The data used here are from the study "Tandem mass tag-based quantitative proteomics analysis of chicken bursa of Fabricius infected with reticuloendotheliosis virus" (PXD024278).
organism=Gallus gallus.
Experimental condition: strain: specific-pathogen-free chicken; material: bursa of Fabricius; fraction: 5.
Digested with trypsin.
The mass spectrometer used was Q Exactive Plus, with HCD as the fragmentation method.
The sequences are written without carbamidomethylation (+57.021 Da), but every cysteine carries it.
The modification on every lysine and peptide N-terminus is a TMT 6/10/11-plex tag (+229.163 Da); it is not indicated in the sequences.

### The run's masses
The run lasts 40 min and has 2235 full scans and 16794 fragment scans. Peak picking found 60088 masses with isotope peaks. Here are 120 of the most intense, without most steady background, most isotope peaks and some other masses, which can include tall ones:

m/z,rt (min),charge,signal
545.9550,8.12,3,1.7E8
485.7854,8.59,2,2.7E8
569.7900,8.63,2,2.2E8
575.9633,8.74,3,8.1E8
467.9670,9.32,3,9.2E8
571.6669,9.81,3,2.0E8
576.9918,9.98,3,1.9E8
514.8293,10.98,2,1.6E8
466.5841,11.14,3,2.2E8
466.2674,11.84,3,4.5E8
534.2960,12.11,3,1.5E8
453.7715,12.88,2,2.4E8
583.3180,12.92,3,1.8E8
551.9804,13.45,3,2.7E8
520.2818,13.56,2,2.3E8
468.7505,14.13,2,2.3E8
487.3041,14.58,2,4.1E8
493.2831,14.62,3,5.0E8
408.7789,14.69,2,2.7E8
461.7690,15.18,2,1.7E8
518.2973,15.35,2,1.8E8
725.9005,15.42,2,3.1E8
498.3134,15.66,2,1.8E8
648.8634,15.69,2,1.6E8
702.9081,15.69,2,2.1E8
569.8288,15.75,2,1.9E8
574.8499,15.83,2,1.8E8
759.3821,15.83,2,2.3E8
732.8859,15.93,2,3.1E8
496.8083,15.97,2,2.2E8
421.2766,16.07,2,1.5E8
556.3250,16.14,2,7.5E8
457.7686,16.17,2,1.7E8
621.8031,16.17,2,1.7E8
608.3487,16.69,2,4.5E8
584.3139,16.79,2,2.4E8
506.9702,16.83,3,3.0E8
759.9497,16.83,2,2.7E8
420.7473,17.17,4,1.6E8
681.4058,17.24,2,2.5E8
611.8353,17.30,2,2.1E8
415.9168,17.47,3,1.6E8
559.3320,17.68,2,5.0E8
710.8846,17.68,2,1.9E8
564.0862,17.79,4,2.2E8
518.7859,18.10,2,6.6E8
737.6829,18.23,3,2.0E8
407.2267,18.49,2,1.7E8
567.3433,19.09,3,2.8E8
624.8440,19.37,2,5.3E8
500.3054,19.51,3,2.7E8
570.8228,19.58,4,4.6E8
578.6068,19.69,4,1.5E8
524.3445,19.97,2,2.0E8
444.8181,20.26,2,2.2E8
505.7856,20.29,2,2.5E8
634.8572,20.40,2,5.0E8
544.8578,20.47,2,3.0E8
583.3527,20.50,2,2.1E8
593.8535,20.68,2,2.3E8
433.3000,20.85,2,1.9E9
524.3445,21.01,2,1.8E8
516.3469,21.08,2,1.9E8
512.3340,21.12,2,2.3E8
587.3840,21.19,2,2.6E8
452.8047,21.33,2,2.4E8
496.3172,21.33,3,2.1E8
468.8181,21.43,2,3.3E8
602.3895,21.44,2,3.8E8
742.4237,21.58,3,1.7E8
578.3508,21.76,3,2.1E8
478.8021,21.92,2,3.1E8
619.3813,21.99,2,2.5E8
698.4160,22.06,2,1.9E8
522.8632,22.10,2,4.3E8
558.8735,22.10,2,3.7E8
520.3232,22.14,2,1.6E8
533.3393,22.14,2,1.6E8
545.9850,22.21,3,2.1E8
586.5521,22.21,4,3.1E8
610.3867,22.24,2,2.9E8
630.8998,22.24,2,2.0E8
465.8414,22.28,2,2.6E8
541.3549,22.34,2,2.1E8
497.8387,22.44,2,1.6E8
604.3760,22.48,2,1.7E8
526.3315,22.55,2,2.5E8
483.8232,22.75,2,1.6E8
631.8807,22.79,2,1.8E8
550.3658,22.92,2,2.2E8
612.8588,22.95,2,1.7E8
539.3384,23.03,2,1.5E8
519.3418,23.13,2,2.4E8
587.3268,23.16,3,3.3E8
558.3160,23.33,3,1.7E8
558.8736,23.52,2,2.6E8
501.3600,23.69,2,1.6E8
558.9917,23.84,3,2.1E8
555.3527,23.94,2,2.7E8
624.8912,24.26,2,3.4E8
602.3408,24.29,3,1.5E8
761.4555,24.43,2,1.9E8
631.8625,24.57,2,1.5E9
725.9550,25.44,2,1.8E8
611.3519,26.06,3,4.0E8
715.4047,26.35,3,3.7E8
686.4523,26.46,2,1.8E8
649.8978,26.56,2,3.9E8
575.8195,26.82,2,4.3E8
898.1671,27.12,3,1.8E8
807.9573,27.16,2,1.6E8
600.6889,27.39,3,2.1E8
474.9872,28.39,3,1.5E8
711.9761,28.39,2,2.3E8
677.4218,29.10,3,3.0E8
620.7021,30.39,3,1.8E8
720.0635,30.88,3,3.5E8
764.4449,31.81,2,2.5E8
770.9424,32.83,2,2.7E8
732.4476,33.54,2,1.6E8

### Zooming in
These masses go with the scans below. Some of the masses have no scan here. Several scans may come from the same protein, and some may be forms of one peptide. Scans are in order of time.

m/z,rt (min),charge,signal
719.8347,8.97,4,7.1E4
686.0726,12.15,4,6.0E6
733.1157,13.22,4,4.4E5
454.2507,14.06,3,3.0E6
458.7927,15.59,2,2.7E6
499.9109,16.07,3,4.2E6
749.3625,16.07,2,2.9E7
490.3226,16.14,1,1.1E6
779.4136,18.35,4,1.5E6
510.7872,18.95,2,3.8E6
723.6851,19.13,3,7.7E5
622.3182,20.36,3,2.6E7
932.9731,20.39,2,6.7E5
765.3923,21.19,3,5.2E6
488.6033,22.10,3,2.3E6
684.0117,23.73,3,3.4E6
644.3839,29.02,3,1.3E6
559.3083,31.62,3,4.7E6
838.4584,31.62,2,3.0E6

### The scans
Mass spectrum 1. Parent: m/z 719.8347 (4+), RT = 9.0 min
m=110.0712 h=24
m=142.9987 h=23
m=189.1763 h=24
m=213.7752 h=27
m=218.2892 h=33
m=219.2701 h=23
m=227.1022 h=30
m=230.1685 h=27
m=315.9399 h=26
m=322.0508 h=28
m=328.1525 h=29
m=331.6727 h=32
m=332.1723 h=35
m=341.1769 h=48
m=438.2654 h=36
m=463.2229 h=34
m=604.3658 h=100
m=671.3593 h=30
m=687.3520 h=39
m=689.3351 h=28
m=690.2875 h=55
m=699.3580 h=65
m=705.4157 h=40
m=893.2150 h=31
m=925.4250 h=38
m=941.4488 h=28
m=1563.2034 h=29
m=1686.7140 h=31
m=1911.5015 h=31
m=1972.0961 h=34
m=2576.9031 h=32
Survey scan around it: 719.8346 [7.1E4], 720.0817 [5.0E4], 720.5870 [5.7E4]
Interpreted peaks:
* 604.3658 = y3
* 705.4157 = y4
* 925.4250 = y14^2
* 438.2654 = b2
* 699.3580 = b5
* 341.1769 = b5-18^2
* 328.1525 = int(PET)
* 110.0712 = imm. H
* 230.1685 = tag ion
Best match: AHSSSPETGM(ox)SDGQQCQHTPMK as its M+1 isotope
Certainty: 0.45
Alternatives: AHSSSP(ox)ETGMSDGQQCQHTPMK as its M+1 isotope 0.15

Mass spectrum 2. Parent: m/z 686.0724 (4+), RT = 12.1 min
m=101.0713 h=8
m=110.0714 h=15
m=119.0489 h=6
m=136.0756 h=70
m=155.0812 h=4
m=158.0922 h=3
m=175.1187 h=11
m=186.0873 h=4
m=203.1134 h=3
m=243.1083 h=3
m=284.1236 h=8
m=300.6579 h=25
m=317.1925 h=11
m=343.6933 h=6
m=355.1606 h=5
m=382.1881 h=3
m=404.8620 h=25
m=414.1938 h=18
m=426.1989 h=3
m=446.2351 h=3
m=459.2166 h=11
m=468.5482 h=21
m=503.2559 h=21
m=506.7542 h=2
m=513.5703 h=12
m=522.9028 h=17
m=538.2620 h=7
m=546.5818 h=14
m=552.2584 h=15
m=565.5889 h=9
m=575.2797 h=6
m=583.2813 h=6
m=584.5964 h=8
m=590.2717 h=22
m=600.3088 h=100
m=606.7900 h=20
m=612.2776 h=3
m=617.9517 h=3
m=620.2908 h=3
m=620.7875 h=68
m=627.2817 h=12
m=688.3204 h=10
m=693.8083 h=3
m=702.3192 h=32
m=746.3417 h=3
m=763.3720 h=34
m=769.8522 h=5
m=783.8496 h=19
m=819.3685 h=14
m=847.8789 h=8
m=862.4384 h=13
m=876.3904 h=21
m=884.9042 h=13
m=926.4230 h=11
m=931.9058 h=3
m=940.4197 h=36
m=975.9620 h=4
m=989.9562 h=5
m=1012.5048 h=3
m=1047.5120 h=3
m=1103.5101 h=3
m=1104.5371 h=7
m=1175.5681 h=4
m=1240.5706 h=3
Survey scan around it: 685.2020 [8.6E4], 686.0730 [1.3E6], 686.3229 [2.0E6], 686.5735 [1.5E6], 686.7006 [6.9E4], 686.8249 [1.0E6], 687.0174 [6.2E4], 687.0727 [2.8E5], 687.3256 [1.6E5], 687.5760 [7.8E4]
Interpreted peaks:
* 175.1187 = y1
* 317.1925 = y3
* 446.2351 = y4
* 503.2559 = y5
* 600.3088 = y6
* 300.6579 = y6^2
* 763.3720 = y7
* 382.1881 = y7^2
* 862.4384 = y8
* 1047.5120 = y10
* 1104.5371 = y11
* 1175.5681 = y12
* 343.6933 = b4^2
* 1103.5101 = b7
* 552.2584 = b7^2
* 1240.5706 = b8
* 620.7875 = b8^2
* 414.1938 = b8^3
* 702.3192 = b9^2
* 468.5482 = b9^3
* 783.8496 = b10^2
* 522.9028 = b10^3
* 819.3685 = b11^2
* 546.5818 = b11^3
* 847.8789 = b12^2
* 565.5889 = b12^3
* 876.3904 = b13^2
* 584.5964 = b13^3
* 940.4197 = b14^2
* 627.2817 = b14^3
* 989.9562 = b15^2
* 158.0922 = y1-17
* 583.2813 = y6-17
* 746.3417 = y7-17
* 612.2776 = b8-17^2
* 693.8083 = b9-17^2
* 931.9058 = b14-17^2
* 155.0812 = int(PG)
* 186.0873 = int(GQ)
* 243.1083 = int(GGQ)
* 284.1236 = int(PGE)
* 355.1606 = int(PGEA)
* 426.1989 = int(PGEAA)
* 101.0713 = imm. Q
* 110.0714 = imm. H
* 136.0756 = imm. Y
Best match: QRGDEQCHYYAGGQVYPGEAAR
Certainty: 0.99

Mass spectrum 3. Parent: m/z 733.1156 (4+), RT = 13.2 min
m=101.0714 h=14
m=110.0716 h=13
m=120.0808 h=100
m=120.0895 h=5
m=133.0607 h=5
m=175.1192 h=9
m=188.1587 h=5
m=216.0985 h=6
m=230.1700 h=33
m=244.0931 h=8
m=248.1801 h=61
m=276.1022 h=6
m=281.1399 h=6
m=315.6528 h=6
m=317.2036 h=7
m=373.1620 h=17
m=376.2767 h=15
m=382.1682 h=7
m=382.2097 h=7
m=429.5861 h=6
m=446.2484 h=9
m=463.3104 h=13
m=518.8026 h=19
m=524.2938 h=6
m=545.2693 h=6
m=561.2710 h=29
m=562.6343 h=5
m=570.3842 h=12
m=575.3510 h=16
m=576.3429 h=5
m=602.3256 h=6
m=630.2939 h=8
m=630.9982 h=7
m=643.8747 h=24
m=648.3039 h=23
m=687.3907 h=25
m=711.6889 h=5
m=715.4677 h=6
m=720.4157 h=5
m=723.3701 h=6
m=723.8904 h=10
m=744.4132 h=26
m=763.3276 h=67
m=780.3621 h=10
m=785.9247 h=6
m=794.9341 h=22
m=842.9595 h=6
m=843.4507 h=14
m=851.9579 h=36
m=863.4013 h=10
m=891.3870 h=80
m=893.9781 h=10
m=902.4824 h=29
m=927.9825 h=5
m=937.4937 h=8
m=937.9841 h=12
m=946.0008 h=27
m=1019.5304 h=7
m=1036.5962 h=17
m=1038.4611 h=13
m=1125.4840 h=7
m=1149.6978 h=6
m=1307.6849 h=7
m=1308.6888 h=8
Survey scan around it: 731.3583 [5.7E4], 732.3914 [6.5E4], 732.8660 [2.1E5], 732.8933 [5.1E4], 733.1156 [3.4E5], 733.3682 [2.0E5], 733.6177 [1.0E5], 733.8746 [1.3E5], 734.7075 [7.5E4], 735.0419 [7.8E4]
Interpreted peaks: none
Best match: unassigned

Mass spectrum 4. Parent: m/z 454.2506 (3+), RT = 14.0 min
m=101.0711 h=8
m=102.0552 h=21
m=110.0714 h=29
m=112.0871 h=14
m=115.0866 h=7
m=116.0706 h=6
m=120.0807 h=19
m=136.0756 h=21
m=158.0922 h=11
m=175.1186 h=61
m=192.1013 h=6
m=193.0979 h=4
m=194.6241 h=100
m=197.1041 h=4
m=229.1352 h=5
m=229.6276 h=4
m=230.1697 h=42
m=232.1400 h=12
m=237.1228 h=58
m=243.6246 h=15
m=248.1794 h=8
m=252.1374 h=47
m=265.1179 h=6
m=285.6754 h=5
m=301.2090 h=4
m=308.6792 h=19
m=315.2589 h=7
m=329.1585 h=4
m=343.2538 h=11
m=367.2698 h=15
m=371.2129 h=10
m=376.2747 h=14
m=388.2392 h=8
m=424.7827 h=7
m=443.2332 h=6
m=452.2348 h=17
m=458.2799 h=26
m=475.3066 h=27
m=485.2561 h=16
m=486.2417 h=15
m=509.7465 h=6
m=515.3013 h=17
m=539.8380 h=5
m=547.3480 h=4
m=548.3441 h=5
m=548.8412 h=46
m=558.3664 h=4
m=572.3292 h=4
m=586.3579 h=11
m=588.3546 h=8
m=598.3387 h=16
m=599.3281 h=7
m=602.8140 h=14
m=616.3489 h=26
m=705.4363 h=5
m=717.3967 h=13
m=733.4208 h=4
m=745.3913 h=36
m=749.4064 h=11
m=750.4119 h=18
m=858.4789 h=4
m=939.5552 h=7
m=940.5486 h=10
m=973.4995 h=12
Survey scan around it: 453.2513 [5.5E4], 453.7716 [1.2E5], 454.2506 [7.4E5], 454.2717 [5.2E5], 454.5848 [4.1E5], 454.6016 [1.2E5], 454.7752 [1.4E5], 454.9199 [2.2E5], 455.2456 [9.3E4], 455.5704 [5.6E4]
Interpreted peaks:
* 175.1186 = y1
* 388.2392 = y3
* 194.6241 = y3^2
* 252.1374 = y4^2
* 308.6792 = y5^2
* 452.2348 = y8^2
* 509.7465 = y9^2
* 343.2538 = b1
* 458.2799 = b2
* 515.3013 = b3
* 616.3489 = b4
* 745.3913 = b5
* 858.4789 = b6
* 973.4995 = b7
* 158.0922 = y1-17
* 371.2129 = y3-17
* 485.2561 = y4-18
* 486.2417 = y4-17
* 243.6246 = y4-17^2
* 599.3281 = y5-17
* 443.2332 = y8-18^2
* 598.3387 = b4-18
* 315.2589 = a1
* 588.3546 = a4
* 717.3967 = a5
* 329.1585 = int(N(deam)GR)
* 102.0552 = imm. E
* 112.0871 = imm. R-17
* 230.1697 = tag ion
Best match: LDGTELN(deam)GRR
Certainty: 0.99

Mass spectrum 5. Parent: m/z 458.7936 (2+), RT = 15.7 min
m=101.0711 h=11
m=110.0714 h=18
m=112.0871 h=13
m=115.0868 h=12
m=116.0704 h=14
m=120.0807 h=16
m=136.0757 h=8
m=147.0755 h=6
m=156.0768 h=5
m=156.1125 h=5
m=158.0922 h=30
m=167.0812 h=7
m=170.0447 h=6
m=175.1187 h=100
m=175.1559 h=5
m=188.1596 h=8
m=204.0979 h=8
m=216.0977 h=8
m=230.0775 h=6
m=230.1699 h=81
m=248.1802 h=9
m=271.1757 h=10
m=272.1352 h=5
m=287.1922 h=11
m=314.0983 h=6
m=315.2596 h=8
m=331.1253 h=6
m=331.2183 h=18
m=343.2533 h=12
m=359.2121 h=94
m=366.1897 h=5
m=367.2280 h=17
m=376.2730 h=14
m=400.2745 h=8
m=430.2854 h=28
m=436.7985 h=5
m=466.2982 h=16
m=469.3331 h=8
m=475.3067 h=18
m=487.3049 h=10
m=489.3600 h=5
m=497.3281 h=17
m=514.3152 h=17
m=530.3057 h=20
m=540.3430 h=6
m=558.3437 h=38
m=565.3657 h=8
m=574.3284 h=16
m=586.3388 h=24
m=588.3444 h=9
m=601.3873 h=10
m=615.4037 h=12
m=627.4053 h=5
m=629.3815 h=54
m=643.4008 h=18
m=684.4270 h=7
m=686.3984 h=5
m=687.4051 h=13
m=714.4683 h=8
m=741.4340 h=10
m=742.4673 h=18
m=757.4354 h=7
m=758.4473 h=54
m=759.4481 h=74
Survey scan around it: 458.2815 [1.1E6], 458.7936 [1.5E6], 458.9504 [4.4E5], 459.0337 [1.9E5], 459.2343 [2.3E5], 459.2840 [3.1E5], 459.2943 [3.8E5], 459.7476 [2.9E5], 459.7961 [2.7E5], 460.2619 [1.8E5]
Interpreted peaks:
* 175.1187 = y1
* 574.3284 = y6
* 343.2533 = b1
* 430.2854 = b2
* 487.3049 = b3
* 558.3437 = b4
* 629.3815 = b5
* 742.4673 = b6
* 158.0922 = y1-17
* 271.1757 = y2-17
* 315.2596 = a1
* 601.3873 = a5
* 714.4683 = a6
* 216.0977 = int(SGA)
* 112.0871 = imm. R-17
* 230.1699 = tag ion
Best match: LSGAAIR
Certainty: 0.40
Alternatives: LSGAALR 0.40

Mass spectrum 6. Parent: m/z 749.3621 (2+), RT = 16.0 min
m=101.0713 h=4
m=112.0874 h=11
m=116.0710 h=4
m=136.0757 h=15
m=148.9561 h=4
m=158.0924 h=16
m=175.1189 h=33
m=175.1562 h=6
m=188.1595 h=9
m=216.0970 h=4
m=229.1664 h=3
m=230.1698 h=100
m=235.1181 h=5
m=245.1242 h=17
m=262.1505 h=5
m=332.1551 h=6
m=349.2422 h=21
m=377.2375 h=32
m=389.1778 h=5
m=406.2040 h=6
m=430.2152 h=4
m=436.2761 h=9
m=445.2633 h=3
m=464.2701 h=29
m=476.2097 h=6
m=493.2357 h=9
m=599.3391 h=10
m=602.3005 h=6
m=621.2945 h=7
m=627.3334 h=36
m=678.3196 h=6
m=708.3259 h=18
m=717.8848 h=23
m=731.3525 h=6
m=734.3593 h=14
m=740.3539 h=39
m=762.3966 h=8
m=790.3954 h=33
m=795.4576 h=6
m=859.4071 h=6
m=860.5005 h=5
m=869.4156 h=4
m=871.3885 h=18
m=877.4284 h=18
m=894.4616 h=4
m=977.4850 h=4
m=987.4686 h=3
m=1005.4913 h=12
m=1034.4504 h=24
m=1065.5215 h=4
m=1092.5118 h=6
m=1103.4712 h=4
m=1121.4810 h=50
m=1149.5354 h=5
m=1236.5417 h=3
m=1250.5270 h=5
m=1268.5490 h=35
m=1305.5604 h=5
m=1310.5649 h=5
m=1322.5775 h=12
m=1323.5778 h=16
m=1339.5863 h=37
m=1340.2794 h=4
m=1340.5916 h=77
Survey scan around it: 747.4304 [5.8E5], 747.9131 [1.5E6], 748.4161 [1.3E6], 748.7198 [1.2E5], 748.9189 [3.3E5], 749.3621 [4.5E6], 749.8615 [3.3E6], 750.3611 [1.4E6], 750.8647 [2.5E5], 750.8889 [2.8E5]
Interpreted peaks:
* 175.1189 = y1
* 262.1505 = y2
* 406.2040 = y4
* 493.2357 = y5
* 621.2945 = y6
* 708.3259 = y7
* 871.3885 = y8
* 1034.4504 = y9
* 1121.4810 = y10
* 377.2375 = b1
* 464.2701 = b2
* 627.3334 = b3
* 790.3954 = b4
* 877.4284 = b5
* 1005.4913 = b6
* 1092.5118 = b7
* 1149.5354 = b8
* 158.0924 = y1-17
* 245.1242 = y2-17
* 332.1551 = y3-17
* 389.1778 = y4-17
* 476.2097 = y5-17
* 1103.4712 = y10-18
* 987.4686 = b6-18
* 349.2422 = a1
* 436.2761 = a2
* 599.3391 = a3
* 762.3966 = a4
* 977.4850 = a6
* 740.3539 = prec-18^2
* 216.0970 = int(SQ)
* 101.0713 = imm. Q
* 112.0874 = imm. R-17
* 136.0757 = imm. Y
* 230.1698 = tag ion
Best match: FSYYSQSGSSR
Certainty: 0.99

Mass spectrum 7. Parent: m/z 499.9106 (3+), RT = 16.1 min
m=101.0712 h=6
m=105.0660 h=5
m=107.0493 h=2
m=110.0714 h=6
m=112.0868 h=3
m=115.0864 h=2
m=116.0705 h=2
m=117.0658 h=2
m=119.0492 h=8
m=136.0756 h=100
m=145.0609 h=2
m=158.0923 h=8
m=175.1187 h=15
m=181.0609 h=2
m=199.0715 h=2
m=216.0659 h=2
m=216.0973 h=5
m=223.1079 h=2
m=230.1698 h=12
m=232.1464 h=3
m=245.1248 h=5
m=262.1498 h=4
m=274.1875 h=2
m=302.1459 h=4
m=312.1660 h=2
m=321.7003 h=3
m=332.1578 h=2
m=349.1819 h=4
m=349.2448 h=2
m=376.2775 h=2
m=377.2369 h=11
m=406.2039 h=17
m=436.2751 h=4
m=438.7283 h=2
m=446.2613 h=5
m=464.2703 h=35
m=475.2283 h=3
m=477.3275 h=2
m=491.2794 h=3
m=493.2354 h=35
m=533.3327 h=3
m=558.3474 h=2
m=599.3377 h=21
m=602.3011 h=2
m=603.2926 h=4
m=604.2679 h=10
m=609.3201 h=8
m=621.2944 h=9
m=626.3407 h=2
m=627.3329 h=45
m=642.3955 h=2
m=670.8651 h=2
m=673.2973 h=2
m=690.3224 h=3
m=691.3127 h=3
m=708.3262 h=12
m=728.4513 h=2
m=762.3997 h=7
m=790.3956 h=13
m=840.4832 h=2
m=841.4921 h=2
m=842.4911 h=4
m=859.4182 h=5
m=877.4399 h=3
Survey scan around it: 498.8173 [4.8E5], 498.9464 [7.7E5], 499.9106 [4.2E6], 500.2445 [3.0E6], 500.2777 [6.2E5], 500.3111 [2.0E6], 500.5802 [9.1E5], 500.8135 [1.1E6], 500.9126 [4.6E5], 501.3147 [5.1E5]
The same neutral mass as scan 6, at another charge and at about the same time. The peaks in common include that scan's b3, b4, y1, y2, y4, y5, y6 and y7.
Interpreted peaks:
* 175.1187 = y1
* 262.1498 = y2
* 349.1819 = y3
* 406.2039 = y4
* 493.2354 = y5
* 621.2944 = y6
* 708.3262 = y7
* 377.2369 = b1
* 464.2703 = b2
* 627.3329 = b3
* 790.3956 = b4
* 158.0923 = y1-17
* 245.1248 = y2-17
* 332.1578 = y3-17
* 475.2283 = y5-18
* 604.2679 = y6-17
* 302.1459 = y6-18^2
* 690.3224 = y7-18
* 446.2613 = b2-18
* 609.3201 = b3-18
* 859.4182 = b5-18
* 349.2448 = a1
* 436.2751 = a2
* 599.3377 = a3
* 762.3997 = a4
* 117.0658 = int(SG-28)
* 145.0609 = int(SG)
* 216.0973 = int(SQ)
* 101.0712 = imm. Q
* 112.0868 = imm. R-17
* 136.0756 = imm. Y
* 230.1698 = tag ion
Best match: FSYYSQSGSSR
Certainty: 0.99

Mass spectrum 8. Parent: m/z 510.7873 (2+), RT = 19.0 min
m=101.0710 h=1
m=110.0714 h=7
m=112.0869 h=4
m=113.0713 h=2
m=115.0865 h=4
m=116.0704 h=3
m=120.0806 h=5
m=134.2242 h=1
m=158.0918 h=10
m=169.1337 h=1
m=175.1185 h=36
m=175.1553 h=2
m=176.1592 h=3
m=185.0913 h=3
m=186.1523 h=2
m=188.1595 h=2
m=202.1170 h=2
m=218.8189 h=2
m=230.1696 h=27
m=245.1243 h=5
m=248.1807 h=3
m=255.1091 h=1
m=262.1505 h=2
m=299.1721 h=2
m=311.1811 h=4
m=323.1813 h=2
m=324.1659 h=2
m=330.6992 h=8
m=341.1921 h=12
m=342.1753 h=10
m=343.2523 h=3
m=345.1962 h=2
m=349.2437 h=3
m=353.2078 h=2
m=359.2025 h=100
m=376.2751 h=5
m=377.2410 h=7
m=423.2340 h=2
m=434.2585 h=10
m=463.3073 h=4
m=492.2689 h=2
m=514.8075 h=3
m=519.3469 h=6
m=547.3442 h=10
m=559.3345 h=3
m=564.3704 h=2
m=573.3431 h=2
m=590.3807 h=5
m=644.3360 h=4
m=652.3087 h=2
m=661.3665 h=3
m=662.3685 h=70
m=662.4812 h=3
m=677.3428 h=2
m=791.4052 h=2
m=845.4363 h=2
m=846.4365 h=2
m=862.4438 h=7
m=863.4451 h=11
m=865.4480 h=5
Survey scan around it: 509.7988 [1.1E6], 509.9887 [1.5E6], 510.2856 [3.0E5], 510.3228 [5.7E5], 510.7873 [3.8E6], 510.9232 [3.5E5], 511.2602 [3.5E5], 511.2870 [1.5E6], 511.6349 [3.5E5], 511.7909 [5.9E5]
Interpreted peaks:
* 175.1185 = y1
* 262.1505 = y2
* 359.2025 = y3
* 644.3360 = y6
* 377.2410 = b1
* 434.2585 = b2
* 547.3442 = b3
* 662.3685 = b4
* 158.0918 = y1-17
* 245.1243 = y2-17
* 341.1921 = y3-18
* 342.1753 = y3-17
* 349.2437 = a1
* 519.3469 = a3
* 185.0913 = int(PS)
* 112.0869 = imm. R-17
* 120.0806 = imm. F
* 230.1696 = tag ion
Best match: FGIDPSR
Certainty: 0.85

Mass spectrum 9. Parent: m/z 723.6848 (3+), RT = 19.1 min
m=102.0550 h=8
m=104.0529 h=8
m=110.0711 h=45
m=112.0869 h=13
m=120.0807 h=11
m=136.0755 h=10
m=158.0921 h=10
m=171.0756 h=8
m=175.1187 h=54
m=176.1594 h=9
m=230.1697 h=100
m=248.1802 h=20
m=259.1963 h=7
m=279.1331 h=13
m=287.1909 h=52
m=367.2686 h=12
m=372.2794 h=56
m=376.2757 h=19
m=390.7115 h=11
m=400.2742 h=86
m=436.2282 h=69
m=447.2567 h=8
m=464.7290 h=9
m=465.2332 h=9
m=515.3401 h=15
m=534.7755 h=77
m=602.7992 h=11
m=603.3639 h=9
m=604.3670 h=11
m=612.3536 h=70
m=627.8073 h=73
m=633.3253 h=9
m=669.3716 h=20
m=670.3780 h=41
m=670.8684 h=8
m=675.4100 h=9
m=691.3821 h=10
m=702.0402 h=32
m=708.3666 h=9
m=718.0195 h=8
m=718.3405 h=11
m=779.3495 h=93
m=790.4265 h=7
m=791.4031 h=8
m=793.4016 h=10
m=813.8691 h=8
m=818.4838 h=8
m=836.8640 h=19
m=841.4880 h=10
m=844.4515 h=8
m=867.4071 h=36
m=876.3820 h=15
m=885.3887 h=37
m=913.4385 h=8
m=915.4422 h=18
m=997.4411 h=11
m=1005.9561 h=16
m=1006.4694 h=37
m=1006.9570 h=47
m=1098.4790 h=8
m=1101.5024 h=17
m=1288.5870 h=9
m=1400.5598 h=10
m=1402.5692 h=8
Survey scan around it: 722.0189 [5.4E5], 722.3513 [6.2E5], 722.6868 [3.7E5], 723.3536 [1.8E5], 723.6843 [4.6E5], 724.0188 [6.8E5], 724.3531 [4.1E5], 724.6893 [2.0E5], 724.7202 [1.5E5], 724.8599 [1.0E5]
Interpreted peaks:
* 175.1187 = y1
* 436.2282 = y3
* 534.7755 = y6^2
* 627.8073 = y8^2
* 779.3495 = y11^2
* 836.8640 = y12^2
* 885.3887 = y13^2
* 287.1909 = b1
* 400.2742 = b2
* 612.3536 = b4
* 669.3716 = b5
* 915.4422 = b7
* 1101.5024 = b9
* 867.4071 = b12^2
* 158.0921 = y1-17
* 876.3820 = y13-18^2
* 259.1963 = a1
* 372.2794 = a2
* 633.3253 = int(DCK)
* 104.0529 = imm. M
* 112.0869 = imm. R-17
* 120.0807 = imm. F
* 230.1697 = tag ion
Best match: GLPN(deam)GMDADCKDFNR
Certainty: 0.99

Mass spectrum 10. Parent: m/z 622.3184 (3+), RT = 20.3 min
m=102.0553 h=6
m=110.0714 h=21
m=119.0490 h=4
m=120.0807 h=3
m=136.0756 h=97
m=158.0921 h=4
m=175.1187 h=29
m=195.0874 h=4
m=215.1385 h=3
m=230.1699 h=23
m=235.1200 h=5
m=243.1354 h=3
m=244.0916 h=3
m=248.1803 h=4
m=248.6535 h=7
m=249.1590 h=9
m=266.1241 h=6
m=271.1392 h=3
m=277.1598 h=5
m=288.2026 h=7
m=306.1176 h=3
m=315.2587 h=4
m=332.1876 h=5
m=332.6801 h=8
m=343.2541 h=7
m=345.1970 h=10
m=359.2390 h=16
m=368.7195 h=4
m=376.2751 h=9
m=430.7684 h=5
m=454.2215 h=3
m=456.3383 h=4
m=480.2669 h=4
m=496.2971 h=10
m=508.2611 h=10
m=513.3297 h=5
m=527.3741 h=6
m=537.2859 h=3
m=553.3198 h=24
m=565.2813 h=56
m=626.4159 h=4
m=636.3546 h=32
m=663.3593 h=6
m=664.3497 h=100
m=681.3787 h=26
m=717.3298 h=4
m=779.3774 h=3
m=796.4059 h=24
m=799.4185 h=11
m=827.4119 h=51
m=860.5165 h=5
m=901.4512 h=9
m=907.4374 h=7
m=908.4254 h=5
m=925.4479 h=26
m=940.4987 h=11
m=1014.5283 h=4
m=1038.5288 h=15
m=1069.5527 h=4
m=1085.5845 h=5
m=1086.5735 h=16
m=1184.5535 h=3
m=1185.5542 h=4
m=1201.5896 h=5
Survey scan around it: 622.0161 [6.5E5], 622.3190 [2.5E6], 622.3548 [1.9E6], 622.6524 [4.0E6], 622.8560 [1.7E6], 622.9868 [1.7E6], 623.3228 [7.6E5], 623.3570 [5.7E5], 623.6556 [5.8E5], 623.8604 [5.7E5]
Interpreted peaks:
* 175.1187 = y1
* 288.2026 = y2
* 359.2390 = y3
* 496.2971 = y4
* 248.6535 = y4^2
* 553.3198 = y5
* 277.1598 = y5^2
* 681.3787 = y6
* 796.4059 = y7
* 925.4479 = y8
* 1038.5288 = y9
* 1201.5896 = y10
* 345.1970 = b1
* 508.2611 = b2
* 565.2813 = b3
* 664.3497 = b4
* 827.4119 = b5
* 940.4987 = b6
* 1184.5535 = b8
* 158.0921 = y1-17
* 332.6801 = y6-17^2
* 779.3774 = y7-17
* 907.4374 = y8-18
* 908.4254 = y8-17
* 454.2215 = y8-18^2
* 480.2669 = a2
* 537.2859 = a3
* 636.3546 = a4
* 799.4185 = a5
* 195.0874 = int(GH)
* 215.1385 = int(LE-28)
* 243.1354 = int(LE)
* 244.0916 = int(DQ)
* 266.1241 = int(GHA)
* 102.0553 = imm. E
* 110.0714 = imm. H
* 136.0756 = imm. Y
* 230.1699 = tag ion
* 1185.5542 = b8 13C
Best match: DYGVYLEDQGHALR
Certainty: 0.99

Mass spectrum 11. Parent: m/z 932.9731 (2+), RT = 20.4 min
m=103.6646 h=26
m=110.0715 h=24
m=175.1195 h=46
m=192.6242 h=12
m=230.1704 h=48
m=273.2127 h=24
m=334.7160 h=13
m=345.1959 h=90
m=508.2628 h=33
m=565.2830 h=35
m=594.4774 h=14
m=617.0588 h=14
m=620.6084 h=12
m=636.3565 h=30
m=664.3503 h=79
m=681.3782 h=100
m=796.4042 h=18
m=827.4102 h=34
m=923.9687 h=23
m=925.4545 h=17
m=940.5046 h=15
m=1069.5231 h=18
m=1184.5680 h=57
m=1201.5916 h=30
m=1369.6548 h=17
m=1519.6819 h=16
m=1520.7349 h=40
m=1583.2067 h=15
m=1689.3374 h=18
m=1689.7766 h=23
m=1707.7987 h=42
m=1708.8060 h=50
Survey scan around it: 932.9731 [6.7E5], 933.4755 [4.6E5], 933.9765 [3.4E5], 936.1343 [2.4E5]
Same neutral mass as scan 10, in a different charge state and at about the same time. Shared peaks include scan 10's b5, b6, b8, y1, y6, y7, y8 and y10.
Interpreted peaks:
* 175.1195 = y1
* 681.3782 = y6
* 796.4042 = y7
* 925.4545 = y8
* 1201.5916 = y10
* 1520.7349 = y13
* 345.1959 = b1
* 508.2628 = b2
* 565.2830 = b3
* 664.3503 = b4
* 827.4102 = b5
* 940.5046 = b6
* 1069.5231 = b7
* 1184.5680 = b8
* 1369.6548 = b10
* 636.3565 = a4
* 923.9687 = prec-18^2
* 110.0715 = imm. H
* 230.1704 = tag ion
Best match: DYGVYLEDQGHALR
Certainty: 0.99

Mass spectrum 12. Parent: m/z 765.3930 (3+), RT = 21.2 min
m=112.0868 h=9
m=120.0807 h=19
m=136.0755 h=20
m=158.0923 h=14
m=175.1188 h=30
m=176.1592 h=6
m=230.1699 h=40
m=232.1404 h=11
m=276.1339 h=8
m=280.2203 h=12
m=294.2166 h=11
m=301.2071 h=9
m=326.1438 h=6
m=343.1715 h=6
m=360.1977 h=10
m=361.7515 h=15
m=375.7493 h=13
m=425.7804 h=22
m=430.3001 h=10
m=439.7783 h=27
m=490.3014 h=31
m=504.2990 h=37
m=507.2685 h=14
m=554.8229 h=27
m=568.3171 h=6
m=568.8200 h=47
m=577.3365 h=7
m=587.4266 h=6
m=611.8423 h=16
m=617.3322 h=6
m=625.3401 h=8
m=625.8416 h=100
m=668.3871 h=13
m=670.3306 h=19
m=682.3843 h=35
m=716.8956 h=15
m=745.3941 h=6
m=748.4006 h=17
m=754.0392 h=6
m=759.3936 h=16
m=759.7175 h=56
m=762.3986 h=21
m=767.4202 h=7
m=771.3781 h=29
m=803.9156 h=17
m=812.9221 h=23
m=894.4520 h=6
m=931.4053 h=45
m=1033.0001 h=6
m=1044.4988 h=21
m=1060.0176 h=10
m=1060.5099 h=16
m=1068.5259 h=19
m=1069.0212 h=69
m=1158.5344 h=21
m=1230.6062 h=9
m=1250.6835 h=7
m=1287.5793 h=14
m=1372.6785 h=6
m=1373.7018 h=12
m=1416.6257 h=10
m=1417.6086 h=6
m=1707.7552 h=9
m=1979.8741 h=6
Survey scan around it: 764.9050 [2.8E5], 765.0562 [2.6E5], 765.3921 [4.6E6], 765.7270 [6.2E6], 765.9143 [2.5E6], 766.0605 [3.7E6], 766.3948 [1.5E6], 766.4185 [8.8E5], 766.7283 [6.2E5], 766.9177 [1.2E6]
Interpreted peaks:
* 175.1188 = y1
* 232.1404 = y2
* 360.1977 = y3
* 507.2685 = y4
* 670.3306 = y5
* 771.3781 = y6
* 931.4053 = y7
* 1044.4988 = y8
* 1158.5344 = y9
* 1287.5793 = y10
* 1416.6257 = y11
* 1707.7552 = y13
* 587.4266 = b1
* 294.2166 = b1^2
* 375.7493 = b2^2
* 439.7783 = b3^2
* 504.2990 = b4^2
* 568.8200 = b5^2
* 1250.6835 = b6
* 625.8416 = b6^2
* 682.3843 = b7^2
* 762.3986 = b8^2
* 812.9221 = b9^2
* 894.4520 = b10^2
* 158.0923 = y1-17
* 343.1715 = y3-17
* 617.3322 = b6-17^2
* 803.9156 = b9-18^2
* 759.3936 = prec-18^3
* 759.7175 = prec-17^3
* 276.1339 = int(FQ)
* 112.0868 = imm. R-17
* 120.0807 = imm. F
* 136.0755 = imm. Y
* 230.1699 = tag ion
Best match: KYQEENLCTYFQGR
Certainty: 0.99

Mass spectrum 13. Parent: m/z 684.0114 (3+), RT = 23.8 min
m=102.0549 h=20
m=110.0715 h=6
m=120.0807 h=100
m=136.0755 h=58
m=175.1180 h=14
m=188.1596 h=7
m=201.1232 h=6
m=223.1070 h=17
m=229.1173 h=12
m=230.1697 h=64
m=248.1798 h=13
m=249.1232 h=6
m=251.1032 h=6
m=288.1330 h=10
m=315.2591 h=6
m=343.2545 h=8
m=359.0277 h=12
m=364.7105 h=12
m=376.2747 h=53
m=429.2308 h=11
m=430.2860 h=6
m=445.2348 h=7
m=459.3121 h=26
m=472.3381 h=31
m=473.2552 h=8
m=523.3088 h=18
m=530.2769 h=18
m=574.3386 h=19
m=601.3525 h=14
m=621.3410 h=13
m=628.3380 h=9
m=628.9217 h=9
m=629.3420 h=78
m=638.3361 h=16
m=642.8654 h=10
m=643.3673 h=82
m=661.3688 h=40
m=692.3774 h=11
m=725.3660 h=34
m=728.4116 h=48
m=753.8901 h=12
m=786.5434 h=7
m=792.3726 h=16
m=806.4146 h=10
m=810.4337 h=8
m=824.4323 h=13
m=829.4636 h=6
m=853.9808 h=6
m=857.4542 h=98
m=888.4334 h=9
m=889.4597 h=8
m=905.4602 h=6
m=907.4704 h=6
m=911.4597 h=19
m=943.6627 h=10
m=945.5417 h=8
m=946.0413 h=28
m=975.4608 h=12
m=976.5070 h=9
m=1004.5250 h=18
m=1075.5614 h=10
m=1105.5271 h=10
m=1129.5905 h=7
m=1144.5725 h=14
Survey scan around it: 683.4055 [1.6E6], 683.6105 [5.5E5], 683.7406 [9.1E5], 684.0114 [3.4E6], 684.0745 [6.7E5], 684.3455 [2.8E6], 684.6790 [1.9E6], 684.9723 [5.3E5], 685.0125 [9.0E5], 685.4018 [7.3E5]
Interpreted peaks:
* 376.2747 = y1
* 523.3088 = y2
* 638.3361 = y3
* 725.3660 = y4
* 888.4334 = y5
* 975.4608 = y6
* 473.2552 = b2
* 530.2769 = b3
* 629.3420 = b4
* 728.4116 = b5
* 857.4542 = b6
* 1004.5250 = b7
* 1075.5614 = b8
* 459.3121 = y2-64
* 574.3386 = y3-64
* 661.3688 = y4-64
* 824.4323 = y5-64
* 911.4597 = y6-64
* 1144.5725 = b9-18
* 601.3525 = a4
* 829.4636 = a6
* 201.1232 = int(VE-28)
* 223.1070 = int(SY-28)
* 229.1173 = int(VE)
* 251.1032 = int(SY)
* 102.0549 = imm. E
* 120.0807 = imm. F
* 136.0755 = imm. Y
* 230.1697 = tag ion
Best match: NEGVVEFASYSDM(ox)K
Certainty: 0.99

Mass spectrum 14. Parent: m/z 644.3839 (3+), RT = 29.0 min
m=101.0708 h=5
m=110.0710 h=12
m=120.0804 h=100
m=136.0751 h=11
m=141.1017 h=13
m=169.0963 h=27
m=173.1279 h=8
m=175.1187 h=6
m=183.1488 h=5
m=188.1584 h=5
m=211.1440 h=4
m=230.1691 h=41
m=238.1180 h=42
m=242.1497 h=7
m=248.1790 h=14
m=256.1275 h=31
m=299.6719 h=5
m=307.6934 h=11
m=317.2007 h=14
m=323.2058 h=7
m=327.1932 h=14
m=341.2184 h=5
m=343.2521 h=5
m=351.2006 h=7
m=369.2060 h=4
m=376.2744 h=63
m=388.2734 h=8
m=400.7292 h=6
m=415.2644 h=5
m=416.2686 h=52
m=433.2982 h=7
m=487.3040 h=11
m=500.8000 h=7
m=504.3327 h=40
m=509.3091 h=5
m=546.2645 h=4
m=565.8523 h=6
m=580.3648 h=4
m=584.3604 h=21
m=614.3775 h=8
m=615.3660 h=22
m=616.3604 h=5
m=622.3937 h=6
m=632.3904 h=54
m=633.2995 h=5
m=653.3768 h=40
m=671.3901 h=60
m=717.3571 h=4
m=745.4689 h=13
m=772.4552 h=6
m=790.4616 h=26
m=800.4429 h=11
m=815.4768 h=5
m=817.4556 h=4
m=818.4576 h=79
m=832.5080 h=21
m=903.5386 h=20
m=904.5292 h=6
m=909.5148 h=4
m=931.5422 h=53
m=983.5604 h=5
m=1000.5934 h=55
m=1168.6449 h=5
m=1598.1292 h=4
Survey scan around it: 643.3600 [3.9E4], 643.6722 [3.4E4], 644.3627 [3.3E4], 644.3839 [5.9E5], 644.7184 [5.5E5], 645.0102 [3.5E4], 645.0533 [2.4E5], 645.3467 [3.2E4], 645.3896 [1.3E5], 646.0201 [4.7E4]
Interpreted peaks:
* 376.2744 = y1
* 504.3327 = y2
* 632.3904 = y3
* 745.4689 = y4
* 832.5080 = y5
* 903.5386 = y6
* 1000.5934 = y7
* 500.8000 = y7^2
* 317.2007 = b1
* 416.2686 = b2
* 584.3604 = b4
* 671.3901 = b5
* 818.4576 = b6
* 931.5422 = b7
* 487.3040 = y2-17
* 614.3775 = y3-18
* 615.3660 = y3-17
* 815.4768 = y5-17
* 983.5604 = y7-17
* 653.3768 = b5-18
* 800.4429 = b6-18
* 1168.6449 = b10-18
* 388.2734 = a2
* 790.4616 = a6
* 141.1017 = int(PA-28)
* 169.0963 = int(PA)
* 183.1488 = int(LP-28)
* 211.1440 = int(LP)
* 238.1180 = int(PAS-18)
* 242.1497 = int(IQ)
* 256.1275 = int(PAS)
* 101.0708 = imm. Q
* 120.0804 = imm. F
* 230.1691 = tag ion
Best match: SVPASFLPASIQQK
Certainty: 0.99

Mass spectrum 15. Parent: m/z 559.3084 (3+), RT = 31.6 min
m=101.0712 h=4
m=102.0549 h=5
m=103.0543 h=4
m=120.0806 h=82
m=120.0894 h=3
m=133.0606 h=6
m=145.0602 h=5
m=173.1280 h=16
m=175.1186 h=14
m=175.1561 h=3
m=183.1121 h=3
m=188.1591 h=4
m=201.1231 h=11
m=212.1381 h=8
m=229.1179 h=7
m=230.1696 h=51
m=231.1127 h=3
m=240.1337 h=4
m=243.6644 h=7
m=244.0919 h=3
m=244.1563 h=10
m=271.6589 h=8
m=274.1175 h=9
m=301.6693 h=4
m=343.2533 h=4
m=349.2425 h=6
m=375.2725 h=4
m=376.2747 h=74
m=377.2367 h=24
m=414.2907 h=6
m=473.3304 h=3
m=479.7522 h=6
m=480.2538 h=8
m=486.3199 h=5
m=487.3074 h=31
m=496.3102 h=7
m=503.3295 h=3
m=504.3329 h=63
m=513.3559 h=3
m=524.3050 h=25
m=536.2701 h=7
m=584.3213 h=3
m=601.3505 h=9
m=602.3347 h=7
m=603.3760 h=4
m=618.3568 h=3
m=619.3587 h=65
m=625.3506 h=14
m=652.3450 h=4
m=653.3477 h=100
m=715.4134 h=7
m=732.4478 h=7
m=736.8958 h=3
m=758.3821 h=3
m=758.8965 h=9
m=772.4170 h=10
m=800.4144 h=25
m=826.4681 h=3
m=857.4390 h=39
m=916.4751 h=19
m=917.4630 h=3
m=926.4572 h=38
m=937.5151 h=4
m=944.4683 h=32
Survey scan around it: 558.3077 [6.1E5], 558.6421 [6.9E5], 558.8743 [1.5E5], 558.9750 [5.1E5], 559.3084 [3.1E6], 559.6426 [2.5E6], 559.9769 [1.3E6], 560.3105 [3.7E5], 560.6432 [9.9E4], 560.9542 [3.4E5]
Interpreted peaks:
* 376.2747 = y1
* 504.3329 = y2
* 619.3587 = y3
* 732.4478 = y4
* 377.2367 = b1
* 524.3050 = b2
* 653.3477 = b3
* 800.4144 = b4
* 857.4390 = b5
* 944.4683 = b6
* 486.3199 = y2-18
* 487.3074 = y2-17
* 244.1563 = y2-17^2
* 601.3505 = y3-18
* 602.3347 = y3-17
* 301.6693 = y3-17^2
* 715.4134 = y4-17
* 926.4572 = b6-18
* 349.2425 = a1
* 496.3102 = a2
* 625.3506 = a3
* 772.4170 = a4
* 916.4751 = a6
* 145.0602 = int(GS)
* 173.1280 = int(SL-28)
* 183.1121 = int(SL-18)
* 201.1231 = int(SL)
* 229.1179 = int(LD)
* 244.0919 = int(DQ)
* 101.0712 = imm. Q
* 102.0549 = imm. E
* 120.0806 = imm. F
* 230.1696 = tag ion
Best match: FFEFGSLDQK
Certainty: 0.99

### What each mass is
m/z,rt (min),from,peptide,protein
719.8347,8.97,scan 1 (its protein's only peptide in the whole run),AHSSSPETGM(ox)SDGQQCQHTPMK as its M+1 isotope (only a guess),"Ligand dependent nuclear receptor interacting factor 1 (A0A8V0ZU65), if the peptide is right (rests on one peptide)"
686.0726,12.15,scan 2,QRGDEQCHYYAGGQVYPGEAAR,PRDX4
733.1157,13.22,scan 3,unassigned,-
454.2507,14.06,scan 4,LDGTELN(deam)GRR,SRSF5A
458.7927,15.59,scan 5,LSGAAIR (only a guess),"PDXP, if the peptide is right"
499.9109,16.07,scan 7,FSYYSQSGSSR,SRSF5A
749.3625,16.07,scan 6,FSYYSQSGSSR,SRSF5A
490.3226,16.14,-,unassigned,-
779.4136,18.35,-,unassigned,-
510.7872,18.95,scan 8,FGIDPSR,PDXP
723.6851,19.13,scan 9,GLPN(deam)GMDADCKDFNR,PUM2
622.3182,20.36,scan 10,DYGVYLEDQGHALR,PRDX4
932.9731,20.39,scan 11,DYGVYLEDQGHALR,PRDX4
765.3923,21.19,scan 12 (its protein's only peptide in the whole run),KYQEENLCTYFQGR,TSPAN8 (rests on one peptide)
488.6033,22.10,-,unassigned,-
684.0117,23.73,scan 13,NEGVVEFASYSDM(ox)K,SRSF5A
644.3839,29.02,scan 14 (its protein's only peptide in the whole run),SVPASFLPASIQQK,Ligand dependent nuclear receptor interacting factor 1 (A0A8V0ZU65) (rests on one peptide)
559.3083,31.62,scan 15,FFEFGSLDQK,PUM2
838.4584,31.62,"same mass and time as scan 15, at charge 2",FFEFGSLDQK,PUM2

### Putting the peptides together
- Scans 2, 10 and 11: 2 peptides of thioredoxin-dependent peroxiredoxin (PRDX4, A0A1D5PLH7). These scans cover residues 39-60 and 181-194 of its 265 residues.
- Scans 4, 6, 7 and 13: 3 peptides of Serine/arginine-rich splicing factor 5a (SRSF5A, A0A8V0Z7S3). These scans cover residues 85-95, 153-166 and 172-181 of its 290 residues.
- Scans 9 and 15: 2 peptides of Pumilio RNA binding family member 2 (PUM2, A0A8V0XR72). These scans cover residues 160-174 and 781-790 of its 1064 residues.